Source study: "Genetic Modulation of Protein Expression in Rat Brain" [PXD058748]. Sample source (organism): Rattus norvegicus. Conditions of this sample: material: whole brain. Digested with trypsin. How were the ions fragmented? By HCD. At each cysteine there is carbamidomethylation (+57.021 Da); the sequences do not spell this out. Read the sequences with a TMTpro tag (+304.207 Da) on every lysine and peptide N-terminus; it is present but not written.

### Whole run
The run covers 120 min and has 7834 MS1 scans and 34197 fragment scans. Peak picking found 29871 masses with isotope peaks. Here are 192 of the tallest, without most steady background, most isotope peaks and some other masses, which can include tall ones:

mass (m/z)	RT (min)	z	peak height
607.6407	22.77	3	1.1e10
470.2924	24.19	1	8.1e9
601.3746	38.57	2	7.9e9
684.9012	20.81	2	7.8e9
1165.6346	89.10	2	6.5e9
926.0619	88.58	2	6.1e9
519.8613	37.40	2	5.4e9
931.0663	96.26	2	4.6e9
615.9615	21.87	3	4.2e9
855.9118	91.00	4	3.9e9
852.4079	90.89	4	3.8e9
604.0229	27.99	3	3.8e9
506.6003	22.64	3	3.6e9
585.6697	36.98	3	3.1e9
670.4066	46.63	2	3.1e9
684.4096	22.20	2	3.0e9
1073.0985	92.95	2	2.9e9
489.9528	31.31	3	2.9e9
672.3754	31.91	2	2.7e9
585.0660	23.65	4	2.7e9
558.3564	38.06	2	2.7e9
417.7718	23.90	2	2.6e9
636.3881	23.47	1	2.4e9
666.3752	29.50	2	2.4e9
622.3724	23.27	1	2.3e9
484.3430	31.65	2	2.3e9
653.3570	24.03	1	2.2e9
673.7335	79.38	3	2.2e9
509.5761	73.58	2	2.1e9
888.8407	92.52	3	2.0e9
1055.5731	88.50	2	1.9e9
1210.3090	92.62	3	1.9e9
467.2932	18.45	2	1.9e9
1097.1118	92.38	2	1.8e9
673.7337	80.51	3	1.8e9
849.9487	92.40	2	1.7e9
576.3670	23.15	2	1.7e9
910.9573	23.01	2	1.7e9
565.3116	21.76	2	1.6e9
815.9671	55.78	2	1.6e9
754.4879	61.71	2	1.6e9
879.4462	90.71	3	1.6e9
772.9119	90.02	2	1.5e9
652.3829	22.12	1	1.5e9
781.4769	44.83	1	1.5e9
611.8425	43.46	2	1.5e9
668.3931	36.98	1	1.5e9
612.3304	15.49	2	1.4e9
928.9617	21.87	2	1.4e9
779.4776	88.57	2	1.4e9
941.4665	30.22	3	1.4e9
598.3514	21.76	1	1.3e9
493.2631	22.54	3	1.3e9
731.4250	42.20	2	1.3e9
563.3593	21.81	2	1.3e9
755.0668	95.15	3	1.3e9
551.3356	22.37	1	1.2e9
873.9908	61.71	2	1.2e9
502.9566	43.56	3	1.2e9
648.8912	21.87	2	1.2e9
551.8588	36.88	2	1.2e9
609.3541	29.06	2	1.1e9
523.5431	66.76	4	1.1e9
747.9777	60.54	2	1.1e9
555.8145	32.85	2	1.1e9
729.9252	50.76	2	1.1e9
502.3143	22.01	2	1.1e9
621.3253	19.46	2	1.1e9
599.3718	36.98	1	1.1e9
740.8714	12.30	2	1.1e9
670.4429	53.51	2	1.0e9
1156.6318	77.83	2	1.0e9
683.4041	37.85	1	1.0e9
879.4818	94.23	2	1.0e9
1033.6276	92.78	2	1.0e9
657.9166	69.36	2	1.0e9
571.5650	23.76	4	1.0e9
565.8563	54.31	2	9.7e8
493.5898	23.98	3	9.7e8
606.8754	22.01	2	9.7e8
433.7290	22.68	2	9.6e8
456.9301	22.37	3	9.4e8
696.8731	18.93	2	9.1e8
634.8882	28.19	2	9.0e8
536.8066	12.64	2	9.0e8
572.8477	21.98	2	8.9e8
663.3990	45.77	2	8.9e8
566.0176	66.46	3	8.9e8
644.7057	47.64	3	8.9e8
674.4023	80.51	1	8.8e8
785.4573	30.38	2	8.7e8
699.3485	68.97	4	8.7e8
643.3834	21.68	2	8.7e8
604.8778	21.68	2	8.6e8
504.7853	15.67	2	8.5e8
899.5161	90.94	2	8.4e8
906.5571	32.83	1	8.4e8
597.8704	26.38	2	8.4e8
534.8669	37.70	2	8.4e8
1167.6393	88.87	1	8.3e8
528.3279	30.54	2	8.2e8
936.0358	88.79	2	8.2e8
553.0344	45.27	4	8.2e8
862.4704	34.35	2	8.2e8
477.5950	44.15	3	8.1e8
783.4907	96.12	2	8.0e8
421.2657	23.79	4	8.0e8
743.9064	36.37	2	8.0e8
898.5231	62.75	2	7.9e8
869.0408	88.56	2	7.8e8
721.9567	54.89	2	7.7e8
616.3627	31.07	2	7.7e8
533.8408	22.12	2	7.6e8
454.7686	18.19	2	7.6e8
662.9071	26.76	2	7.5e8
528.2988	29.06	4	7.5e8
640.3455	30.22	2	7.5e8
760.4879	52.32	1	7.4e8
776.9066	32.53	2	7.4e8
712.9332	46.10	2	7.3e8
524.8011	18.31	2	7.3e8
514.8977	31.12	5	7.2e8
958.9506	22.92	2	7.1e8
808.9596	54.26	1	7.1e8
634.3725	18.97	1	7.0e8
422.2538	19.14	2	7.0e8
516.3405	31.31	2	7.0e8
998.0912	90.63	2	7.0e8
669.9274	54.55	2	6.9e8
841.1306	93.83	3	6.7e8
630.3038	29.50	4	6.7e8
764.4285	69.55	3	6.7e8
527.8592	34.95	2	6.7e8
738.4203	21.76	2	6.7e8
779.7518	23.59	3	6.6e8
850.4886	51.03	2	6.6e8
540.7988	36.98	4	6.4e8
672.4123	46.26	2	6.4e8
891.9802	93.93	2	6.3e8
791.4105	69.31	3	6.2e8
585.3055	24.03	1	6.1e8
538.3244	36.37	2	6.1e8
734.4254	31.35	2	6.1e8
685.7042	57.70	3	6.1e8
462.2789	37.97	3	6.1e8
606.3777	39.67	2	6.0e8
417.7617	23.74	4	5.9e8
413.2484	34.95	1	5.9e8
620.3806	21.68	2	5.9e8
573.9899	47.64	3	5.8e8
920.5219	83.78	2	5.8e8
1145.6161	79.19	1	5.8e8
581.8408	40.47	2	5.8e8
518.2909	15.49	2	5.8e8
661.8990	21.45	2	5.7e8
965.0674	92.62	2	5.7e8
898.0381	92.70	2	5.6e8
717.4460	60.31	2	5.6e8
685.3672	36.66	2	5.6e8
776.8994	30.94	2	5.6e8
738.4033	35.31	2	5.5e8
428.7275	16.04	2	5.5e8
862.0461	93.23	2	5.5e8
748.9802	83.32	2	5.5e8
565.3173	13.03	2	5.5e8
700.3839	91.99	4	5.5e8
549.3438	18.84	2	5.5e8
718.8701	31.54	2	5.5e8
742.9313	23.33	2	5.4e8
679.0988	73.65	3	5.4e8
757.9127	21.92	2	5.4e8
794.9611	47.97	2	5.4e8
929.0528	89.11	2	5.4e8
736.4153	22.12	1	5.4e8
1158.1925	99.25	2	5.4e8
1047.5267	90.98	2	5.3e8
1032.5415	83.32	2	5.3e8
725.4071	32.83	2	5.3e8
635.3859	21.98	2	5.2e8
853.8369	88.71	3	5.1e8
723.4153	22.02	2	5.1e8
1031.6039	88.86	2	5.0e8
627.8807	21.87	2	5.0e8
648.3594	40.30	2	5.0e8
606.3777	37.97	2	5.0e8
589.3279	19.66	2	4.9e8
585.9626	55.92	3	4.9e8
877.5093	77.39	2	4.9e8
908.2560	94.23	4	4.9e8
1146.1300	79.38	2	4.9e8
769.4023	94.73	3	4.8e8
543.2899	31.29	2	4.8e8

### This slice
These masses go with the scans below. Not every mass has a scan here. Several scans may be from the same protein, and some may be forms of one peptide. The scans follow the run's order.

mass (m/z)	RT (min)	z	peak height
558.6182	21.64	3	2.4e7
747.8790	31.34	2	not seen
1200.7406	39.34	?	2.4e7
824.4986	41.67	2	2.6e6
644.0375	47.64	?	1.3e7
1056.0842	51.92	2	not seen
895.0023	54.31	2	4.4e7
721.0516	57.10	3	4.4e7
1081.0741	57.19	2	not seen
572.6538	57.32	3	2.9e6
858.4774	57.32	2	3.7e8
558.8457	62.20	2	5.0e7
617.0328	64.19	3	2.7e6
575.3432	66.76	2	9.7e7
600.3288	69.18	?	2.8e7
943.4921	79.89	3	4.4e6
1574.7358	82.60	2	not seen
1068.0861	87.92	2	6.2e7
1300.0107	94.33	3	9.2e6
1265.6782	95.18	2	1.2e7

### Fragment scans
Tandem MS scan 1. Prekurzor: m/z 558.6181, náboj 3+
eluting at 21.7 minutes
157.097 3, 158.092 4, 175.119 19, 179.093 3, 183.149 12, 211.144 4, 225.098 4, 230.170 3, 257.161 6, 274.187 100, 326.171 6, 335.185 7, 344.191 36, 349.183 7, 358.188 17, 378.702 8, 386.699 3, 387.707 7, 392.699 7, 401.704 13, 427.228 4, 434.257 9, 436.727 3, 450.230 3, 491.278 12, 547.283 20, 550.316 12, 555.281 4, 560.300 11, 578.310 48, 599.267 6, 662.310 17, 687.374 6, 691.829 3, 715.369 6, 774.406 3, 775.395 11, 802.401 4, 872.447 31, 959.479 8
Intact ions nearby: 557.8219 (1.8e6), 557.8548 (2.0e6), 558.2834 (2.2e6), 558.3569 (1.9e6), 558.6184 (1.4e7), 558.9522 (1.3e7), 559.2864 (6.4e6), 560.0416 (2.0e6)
First choice: EGSHSPLDSADVR, firm, 99%
Peak assignments: y2 = 274.187, b3 = 578.310, y8 = 872.447, y5 = 547.283, y1 = 175.119, b4(2+) = 358.188, y6 = 662.310, b5(2+) = 401.704, b2 = 491.278, a3 = 550.316, int. PL-28 = 183.149, b3-18 = 560.300, y7 = 775.395, b1 = 434.257, y9 = 959.479, b4-18(2+) = 349.183, b5-18(2+) = 392.699, b4 = 715.369, y2-17 = 257.161, int. PLD = 326.171, int. PLDSAD = 599.267, a4 = 687.374, y1-17 = 158.092, int. SH = 225.098, b5 = 802.401, b8-18(2+) = 555.281, int. PL = 211.144, a5 = 774.406, b11-18(2+) = 691.829, b6(2+) = 450.230, y8(2+) = 436.727

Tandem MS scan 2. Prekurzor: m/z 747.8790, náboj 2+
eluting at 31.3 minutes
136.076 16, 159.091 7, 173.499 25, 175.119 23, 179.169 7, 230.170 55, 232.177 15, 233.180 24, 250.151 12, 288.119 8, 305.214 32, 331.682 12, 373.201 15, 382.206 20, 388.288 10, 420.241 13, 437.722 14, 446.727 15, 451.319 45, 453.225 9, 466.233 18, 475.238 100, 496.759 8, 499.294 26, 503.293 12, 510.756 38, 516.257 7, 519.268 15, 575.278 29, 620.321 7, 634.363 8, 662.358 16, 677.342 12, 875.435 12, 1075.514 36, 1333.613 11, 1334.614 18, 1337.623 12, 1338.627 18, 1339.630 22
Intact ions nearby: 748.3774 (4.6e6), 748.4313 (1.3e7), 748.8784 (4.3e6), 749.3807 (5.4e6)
First choice: DAEGWETVQR, firm, 99%
Peak assignments: y9 = 1075.514, cleaved tag = 305.214, y1 = 175.119, b1 = 420.241, y4 = 503.293, b4 = 677.342, y7 = 875.435, b3 = 620.321, immonium W = 159.091

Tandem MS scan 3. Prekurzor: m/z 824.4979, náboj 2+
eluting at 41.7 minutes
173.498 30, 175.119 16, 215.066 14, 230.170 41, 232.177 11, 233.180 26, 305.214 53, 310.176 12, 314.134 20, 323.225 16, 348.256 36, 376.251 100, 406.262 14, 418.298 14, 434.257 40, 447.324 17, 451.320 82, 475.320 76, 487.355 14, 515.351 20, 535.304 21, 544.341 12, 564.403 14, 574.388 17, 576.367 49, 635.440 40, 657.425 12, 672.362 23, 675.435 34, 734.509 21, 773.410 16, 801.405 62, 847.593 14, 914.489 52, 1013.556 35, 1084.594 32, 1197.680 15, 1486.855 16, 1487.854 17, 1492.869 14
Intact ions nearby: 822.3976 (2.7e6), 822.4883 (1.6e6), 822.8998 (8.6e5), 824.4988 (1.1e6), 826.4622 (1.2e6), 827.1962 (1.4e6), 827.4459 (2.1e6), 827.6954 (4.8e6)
First choice: ETHEIVALK, fair, 80%; or ETHEIVAIK, speculative, 20%
Peak assignments (best match): y1 = 451.320, b4 = 801.405, cleaved tag = 305.214, b5 = 914.489, b1 = 434.257, y3 = 635.440, b6 = 1013.556, b7 = 1084.594, b3 = 672.362, b2 = 535.304, y4 = 734.509, a4 = 773.410, b8 = 1197.680, y2 = 564.403, a1 = 406.262, y5 = 847.593

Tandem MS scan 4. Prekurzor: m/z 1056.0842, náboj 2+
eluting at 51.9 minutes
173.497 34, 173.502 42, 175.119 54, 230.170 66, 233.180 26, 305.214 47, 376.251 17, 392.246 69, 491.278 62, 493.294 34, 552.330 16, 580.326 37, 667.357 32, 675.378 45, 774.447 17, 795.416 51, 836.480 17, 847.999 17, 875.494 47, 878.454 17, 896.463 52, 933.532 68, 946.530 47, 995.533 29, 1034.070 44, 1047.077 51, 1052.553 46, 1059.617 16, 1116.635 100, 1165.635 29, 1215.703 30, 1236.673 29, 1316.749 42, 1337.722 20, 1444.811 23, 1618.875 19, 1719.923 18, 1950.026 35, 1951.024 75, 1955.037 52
First choice: STSSQTVGLATVGTQTIR, firm, 99%
Peak assignments: y11 = 1116.635, b1 = 392.246, y1 = 175.119, b6 = 896.463, precursor-18(2+) = 1047.077, b5 = 795.416, y8 = 875.494, y9 = 946.530, cleaved tag = 305.214, b8 = 1052.553, y6 = 675.378, y13 = 1316.749, b3 = 580.326, b2 = 493.294, b4 = 667.357, y12 = 1215.703, b7 = 995.533, b9 = 1165.635, b10 = 1236.673, y14 = 1444.811, b11 = 1337.722, y16 = 1618.875, y17 = 1719.923, b6-18 = 878.454, y7 = 774.447, y10 = 1059.617, a3 = 552.330

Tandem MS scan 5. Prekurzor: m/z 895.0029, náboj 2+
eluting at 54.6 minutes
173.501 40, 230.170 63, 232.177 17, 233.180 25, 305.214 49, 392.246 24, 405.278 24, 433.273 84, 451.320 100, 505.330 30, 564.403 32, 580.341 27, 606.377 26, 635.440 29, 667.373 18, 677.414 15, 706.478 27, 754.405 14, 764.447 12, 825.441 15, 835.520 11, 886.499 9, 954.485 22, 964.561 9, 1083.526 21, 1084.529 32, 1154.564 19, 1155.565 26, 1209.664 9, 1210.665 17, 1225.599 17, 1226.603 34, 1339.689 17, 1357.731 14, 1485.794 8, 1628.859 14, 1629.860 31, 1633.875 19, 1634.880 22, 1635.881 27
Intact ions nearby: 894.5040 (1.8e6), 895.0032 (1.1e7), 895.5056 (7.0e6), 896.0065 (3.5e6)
First choice: QFSSAEEAALK, firm, 99%
Peak assignments: y1 = 451.320, b1 = 433.273, cleaved tag = 305.214, y2 = 564.403, y3 = 635.440, y4 = 706.478, b2 = 580.341, b8 13C = 1155.565, a1 = 405.278, b6 = 954.485, b7 = 1083.526, b8 = 1154.564, b3 = 667.373, b9 = 1225.599, b5 = 825.441, b4 = 754.405, y5 = 835.520, y6 = 964.561, y9 = 1209.664

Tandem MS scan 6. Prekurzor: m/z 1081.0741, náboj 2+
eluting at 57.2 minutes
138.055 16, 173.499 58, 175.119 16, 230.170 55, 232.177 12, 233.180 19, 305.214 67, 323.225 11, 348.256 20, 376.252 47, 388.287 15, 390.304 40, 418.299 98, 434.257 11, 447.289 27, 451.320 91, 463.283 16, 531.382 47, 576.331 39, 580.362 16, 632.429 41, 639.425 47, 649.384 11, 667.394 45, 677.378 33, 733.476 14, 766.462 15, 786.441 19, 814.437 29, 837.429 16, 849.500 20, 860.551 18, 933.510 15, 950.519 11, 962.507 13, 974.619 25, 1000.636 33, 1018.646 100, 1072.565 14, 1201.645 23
First choice: AAETHFGFETVSEK, firm, 99%
Peak assignments: y1 = 451.320, cleaved tag = 305.214, b1 = 376.252, y3 = 667.394, b3 = 576.331, b4 = 677.378, b5 = 814.437, b2 = 447.289, y5-18 = 849.500, a1 = 348.256, a5 = 786.441, y2 = 580.362, y4 = 766.462, precursor-17(2+) = 1072.565, y3-18 = 649.384

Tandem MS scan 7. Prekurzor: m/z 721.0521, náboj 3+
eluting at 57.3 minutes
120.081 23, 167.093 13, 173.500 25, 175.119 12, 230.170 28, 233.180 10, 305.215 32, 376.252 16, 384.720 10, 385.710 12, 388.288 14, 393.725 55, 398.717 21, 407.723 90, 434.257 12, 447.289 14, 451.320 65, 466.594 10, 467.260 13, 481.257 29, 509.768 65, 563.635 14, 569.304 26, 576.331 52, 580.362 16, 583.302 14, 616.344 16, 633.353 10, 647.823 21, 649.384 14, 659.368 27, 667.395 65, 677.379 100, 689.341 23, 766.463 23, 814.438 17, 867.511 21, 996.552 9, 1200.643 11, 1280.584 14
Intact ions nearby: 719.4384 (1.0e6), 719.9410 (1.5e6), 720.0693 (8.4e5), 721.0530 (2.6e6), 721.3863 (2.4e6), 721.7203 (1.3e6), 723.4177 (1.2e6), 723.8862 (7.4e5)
The same neutral mass as scan 6, at another charge and at about the same time. Recurring here: scan 6's b2, b3, b4, b5, y1, y2, y3 and y4.
First choice: AAETHFGFETVSEK, firm, 99%
Peak assignments: b4 = 677.379, b5(2+) = 407.723, y1 = 451.320, b7(2+) = 509.768, y3 = 667.395, b3 = 576.331, cleaved tag = 305.215, b6(2+) = 481.257, b4-18 = 659.368, y4 = 766.463, b10-18(2+) = 689.341, immonium F = 120.081, y5 = 867.511, b9(2+) = 647.823, b5-18(2+) = 398.717, b5 = 814.438, b1 = 376.252, y2 = 580.362, b2 = 447.289, y3-18 = 649.384, b8(2+) = 583.302, y5(2+) = 434.257, y8 = 1200.643, y6 = 996.552

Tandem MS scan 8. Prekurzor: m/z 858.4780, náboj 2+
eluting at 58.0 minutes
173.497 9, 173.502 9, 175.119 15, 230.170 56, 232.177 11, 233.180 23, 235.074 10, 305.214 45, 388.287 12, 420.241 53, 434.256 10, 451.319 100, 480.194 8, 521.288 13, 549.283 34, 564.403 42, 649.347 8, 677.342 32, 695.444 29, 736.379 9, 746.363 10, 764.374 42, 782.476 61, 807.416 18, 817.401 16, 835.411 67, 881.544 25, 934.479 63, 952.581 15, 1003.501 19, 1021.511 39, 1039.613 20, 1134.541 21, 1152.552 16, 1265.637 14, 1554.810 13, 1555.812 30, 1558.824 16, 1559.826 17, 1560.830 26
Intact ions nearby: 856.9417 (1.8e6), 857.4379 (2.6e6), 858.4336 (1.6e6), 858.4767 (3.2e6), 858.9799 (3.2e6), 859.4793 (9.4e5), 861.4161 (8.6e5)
First choice: DEQSAVSMLK, firm, 99%
Peak assignments: y1 = 451.319, b5 = 835.411, b6 = 934.479, y4 = 782.476, b1 = 420.241, cleaved tag = 305.214, y2 = 564.403, b4 = 764.374, b7 = 1021.511, b2 = 549.283, b3 = 677.342, y3 = 695.444, y5 = 881.544, b8-18 = 1134.541, y7 = 1039.613, b7-18 = 1003.501, a5 = 807.416, b5-18 = 817.401, b8 = 1152.552, y6 = 952.581, b9 = 1265.637, a2 = 521.288, b4-18 = 746.363, a4 = 736.379, a3 = 649.347

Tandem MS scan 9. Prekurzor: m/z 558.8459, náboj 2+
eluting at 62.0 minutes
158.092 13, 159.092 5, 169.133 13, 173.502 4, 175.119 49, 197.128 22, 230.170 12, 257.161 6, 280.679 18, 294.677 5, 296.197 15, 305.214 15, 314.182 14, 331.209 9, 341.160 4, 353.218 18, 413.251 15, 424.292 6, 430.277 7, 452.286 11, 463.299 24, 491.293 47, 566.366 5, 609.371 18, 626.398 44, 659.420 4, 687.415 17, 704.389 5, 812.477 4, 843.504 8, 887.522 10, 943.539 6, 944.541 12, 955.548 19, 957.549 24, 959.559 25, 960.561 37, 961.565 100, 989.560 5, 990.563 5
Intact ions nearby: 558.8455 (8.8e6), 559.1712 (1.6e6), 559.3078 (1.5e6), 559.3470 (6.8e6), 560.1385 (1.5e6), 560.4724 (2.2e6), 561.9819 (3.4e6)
First choice: WPVVGVR, firm, 99%
Peak assignments: y1 = 175.119, b1 = 491.293, y6 = 626.398, a1 = 463.299, int. PV = 197.128, y6-17 = 609.371, int. PVVG = 353.218, b3 = 687.415, y4-17 = 413.251, int. PVV = 296.197, cleaved tag = 305.214, y3-17 = 314.182, int. PV-28 = 169.133, y1-17 = 158.092, int. PVVGV = 452.286, y3 = 331.209, b5 = 843.504, y4 = 430.277, y2-17 = 257.161, immonium W = 159.092, a3 = 659.420

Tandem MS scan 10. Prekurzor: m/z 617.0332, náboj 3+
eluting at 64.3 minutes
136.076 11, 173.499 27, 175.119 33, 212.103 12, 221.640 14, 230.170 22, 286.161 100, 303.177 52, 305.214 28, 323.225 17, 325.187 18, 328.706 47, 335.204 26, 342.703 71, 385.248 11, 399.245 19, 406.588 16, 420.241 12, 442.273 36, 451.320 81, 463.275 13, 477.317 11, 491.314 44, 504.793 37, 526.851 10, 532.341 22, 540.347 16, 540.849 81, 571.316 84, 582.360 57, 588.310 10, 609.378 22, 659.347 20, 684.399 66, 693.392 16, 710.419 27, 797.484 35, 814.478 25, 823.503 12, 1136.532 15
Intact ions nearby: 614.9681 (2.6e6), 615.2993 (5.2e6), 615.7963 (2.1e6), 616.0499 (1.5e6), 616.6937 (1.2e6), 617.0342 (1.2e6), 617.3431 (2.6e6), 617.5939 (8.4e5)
First choice: HEIIQTLQMK, firm, 99%
Peak assignments: b2(2+) = 286.161, b2 = 571.316, y1 = 451.320, b3(2+) = 342.703, b3 = 684.399, y2 = 582.360, b6-18(2+) = 504.793, b1 = 442.273, b4 = 797.484, cleaved tag = 305.214, y3 = 710.419, b4(2+) = 399.245, y3-17 = 693.392, b1(2+) = 221.640, b5(2+) = 463.275, y4 = 823.503

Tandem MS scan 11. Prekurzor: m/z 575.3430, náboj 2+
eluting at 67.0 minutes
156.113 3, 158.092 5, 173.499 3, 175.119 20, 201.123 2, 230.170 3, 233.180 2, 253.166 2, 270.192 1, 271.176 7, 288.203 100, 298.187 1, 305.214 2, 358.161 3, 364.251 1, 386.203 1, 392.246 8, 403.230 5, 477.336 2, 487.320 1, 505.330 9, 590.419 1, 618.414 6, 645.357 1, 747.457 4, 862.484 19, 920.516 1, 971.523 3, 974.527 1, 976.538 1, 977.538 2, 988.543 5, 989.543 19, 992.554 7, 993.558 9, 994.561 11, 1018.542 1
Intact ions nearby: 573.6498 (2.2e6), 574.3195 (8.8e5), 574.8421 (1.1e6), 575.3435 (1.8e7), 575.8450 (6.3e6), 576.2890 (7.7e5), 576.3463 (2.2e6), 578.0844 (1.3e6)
First choice: SILEDLR, tentative, 45%; or SLLEDIR, speculative, 30%; or SIIEDLR, speculative, 10%
Peak assignments (best match): y2 = 288.203, y1 = 175.119, b5 = 862.484, b2 = 505.330, b1 = 392.246, y2-17 = 271.176, b3 = 618.414, y3 = 403.230, y1-17 = 158.092, b4 = 747.457, int. LED = 358.161, cleaved tag = 305.214, a2 = 477.336, y3-17 = 386.203, y5 = 645.357, b2-18 = 487.320, a1 = 364.251, a3 = 590.419, y2-18 = 270.192

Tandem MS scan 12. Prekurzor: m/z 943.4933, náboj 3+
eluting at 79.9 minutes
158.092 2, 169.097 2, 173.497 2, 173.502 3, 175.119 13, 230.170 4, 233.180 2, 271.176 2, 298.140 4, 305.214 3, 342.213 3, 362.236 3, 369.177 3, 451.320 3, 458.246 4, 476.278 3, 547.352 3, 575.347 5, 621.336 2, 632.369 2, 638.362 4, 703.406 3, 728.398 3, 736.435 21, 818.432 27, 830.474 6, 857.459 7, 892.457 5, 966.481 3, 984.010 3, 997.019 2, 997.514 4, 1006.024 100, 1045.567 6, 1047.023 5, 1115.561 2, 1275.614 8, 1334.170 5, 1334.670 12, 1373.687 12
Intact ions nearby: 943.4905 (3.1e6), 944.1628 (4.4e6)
First choice: GGGVGADPAEALRPACPPDYTLALR, good, 90%
Peak assignments: y18(2+) = 1006.024, b7 = 818.432, y6 = 736.435, y1 = 175.119, y12 = 1373.687, y15(2+) = 857.459, y9 = 1045.567, b16(2+) = 892.457, b4 = 575.347, b19(2+) = 1047.023, int. PAEALR = 638.362, y18-17(2+) = 997.514, int. PAE = 298.140, b3 = 476.278, b13(2+) = 728.398, cleaved tag = 305.214, y3-17 = 342.213, b6 = 703.406, b1 = 362.236, a4 = 547.352, int. PAEA = 369.177, y18-18(2+) = 997.019, y2-17 = 271.176, y1-17 = 158.092, int. PA = 169.097, b5 = 632.369, b10 = 1115.561

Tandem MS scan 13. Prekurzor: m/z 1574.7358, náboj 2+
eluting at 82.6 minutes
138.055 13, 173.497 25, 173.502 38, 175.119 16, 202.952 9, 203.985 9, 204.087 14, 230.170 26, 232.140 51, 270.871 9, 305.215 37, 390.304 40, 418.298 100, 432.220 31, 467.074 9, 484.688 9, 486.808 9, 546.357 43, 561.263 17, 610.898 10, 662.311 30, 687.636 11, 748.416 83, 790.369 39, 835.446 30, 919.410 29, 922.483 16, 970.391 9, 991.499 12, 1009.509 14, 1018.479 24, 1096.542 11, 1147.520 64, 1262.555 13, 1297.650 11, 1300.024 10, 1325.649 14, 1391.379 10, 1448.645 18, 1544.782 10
First choice: LQSDSSSSTQVFESVDEVEQTEAEGR, firm, 99%
Peak assignments: b1 = 418.298, b4 = 748.416, y10 = 1147.520, y2 = 232.140, b2 = 546.357, a1 = 390.304, y7 = 790.369, cleaved tag = 305.215, y4 = 432.220, y6 = 662.311, b5 = 835.446, y8 = 919.410, y9 = 1018.479, y13 = 1448.645, y5 = 561.263, b6 = 922.483, y1 = 175.119, b7 = 1009.509, b10 = 1325.649, y11 = 1262.555, b7-18 = 991.499, a10 = 1297.650, b8 = 1096.542

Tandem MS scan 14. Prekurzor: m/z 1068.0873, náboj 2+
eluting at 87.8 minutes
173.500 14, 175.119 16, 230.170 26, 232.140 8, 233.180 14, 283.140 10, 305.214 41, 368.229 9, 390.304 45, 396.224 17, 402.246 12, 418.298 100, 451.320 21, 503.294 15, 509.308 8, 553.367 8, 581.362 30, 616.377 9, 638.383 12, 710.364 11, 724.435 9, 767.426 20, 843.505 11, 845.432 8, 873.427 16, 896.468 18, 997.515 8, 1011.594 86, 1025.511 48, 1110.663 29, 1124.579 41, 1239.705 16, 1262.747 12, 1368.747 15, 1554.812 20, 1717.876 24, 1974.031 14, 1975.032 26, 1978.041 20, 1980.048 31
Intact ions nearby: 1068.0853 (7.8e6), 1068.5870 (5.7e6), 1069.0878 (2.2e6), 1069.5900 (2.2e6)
First choice: LYGEEEVPAGGIITGIGR, firm, 99%
Peak assignments: b1 = 418.298, y11 = 1011.594, b6 = 1025.511, a1 = 390.304, b7 = 1124.579, cleaved tag = 305.214, b2 = 581.362, y12 = 1110.663, y17 = 1717.876, y16 = 1554.812, b4 = 767.426, b5 = 896.468, int. PAGGI = 396.224, y13 = 1239.705, y1 = 175.119, y5 = 503.294, y14 = 1368.747, y4 = 402.246, b3 = 638.383, y9 = 843.505, int. PAGG = 283.140, y6 = 616.377, y2 = 232.140, a2 = 553.367, a6 = 997.515, int. PAGGII = 509.308
Probable second peptide in the scan: SSGSSYPSLLQCLK [z=2] - y1 = 451.320, b5 = 710.364, y3 = 724.435, b6 = 873.427, y8 = 1262.747

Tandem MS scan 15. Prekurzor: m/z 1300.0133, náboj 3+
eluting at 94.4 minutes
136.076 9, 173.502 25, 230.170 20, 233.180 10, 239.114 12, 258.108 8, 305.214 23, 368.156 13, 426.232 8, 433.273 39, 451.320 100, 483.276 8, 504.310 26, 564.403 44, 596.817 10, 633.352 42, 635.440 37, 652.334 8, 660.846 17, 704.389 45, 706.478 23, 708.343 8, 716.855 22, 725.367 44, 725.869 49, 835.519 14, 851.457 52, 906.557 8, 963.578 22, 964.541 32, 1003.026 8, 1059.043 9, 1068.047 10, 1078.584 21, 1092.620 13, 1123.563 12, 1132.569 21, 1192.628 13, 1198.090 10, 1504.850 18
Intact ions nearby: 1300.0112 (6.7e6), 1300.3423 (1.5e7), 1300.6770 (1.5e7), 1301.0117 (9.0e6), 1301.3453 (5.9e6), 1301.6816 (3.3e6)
First choice: QAEAFLNNQEYVLAHTEMPTTLEGAEAAIK, firm, 99%
Peak assignments: y1 = 451.320, b5 = 851.457, b4 = 704.389, y2 = 564.403, b3 = 633.352, b1 = 433.273, y3 = 635.440, b6 = 964.541, b2 = 504.310, y4 = 706.478, cleaved tag = 305.214, y7 = 963.578, b7 = 1078.584, y12 = 1504.850, y5 = 835.519, int. HTE = 368.156, b8 = 1192.628, y8 = 1092.620, int. HT = 239.114, b17-17(2+) = 1123.563, immonium Y = 136.076, b16-17(2+) = 1059.043, int. QE = 258.108, y6 = 906.557

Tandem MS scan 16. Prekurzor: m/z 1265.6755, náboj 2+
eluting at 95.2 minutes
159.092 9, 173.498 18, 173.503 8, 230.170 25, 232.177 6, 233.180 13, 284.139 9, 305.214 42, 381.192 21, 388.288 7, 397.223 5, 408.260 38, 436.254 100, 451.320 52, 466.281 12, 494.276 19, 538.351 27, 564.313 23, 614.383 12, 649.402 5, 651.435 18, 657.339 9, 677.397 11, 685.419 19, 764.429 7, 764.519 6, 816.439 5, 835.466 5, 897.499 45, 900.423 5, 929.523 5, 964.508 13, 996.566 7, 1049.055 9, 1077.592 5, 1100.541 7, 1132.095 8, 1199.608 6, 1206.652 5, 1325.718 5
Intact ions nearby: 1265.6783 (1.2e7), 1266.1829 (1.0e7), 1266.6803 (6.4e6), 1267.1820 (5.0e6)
First choice: MQLSAELQSDTEEILSK, firm, 99%
Peak assignments: b1 = 436.254, y1 = 451.320, cleaved tag = 305.214, a1 = 408.260, y2 = 538.351, b2 = 564.313, y3 = 651.435, b6 = 964.508, b3 = 677.397, b4 = 764.429, y4 = 764.519, b7 = 1077.592, b5 = 835.466, y9 = 1325.718, a3 = 649.402

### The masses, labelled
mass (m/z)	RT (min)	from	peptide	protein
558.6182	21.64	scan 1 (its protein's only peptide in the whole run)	EGSHSPLDSADVR	Gpsm1 (rests on one peptide)
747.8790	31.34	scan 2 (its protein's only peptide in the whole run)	DAEGWETVQR	Scaper (rests on one peptide)
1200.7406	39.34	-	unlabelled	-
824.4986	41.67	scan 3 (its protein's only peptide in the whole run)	ETHEIVALK (I or L uncertain)	Cdk5 (rests on one peptide)
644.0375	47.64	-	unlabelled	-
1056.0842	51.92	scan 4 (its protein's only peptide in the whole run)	STSSQTVGLATVGTQTIR	Mtcl2 (rests on one peptide)
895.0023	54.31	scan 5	QFSSAEEAALK	Mccc2
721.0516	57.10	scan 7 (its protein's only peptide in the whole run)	AAETHFGFETVSEK	Coq5 (rests on one peptide)
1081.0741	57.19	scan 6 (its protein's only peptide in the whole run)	AAETHFGFETVSEK	Coq5 (rests on one peptide)
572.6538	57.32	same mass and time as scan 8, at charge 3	DEQSAVSMLK	Sptbn1
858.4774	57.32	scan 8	DEQSAVSMLK	Sptbn1
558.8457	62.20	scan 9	WPVVGVR	Gpd2
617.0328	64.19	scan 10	HEIIQTLQMK	Selenbp1
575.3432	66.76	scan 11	SILEDLR (I or L uncertain)	Abcb9 (or a close relative)
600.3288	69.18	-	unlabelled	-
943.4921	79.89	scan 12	GGGVGADPAEALRPACPPDYTLALR	Nlgn2
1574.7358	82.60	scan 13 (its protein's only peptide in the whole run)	LQSDSSSSTQVFESVDEVEQTEAEGR	Sgsm1 (rests on one peptide)
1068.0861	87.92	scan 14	LYGEEEVPAGGIITGIGR	Mccc2
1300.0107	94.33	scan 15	QAEAFLNNQEYVLAHTEMPTTLEGAEAAIK	Sptbn1
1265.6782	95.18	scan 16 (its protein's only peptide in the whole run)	MQLSAELQSDTEEILSK	Snrnp200 (rests on one peptide)

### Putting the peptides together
- Scans 5 and 14: 2 peptides of Methylcrotonoyl-CoA carboxylase beta chain, mitochondrial (Mccc2, Q5XIT9). These scans cover residues 108-125 and 496-506 of its 563 residues.
- Scans 8 and 15: 2 peptides of Spectrin beta chain (Sptbn1, A6JQC5). These scans cover residues 1180-1209 and 1623-1632 of its 2363 residues.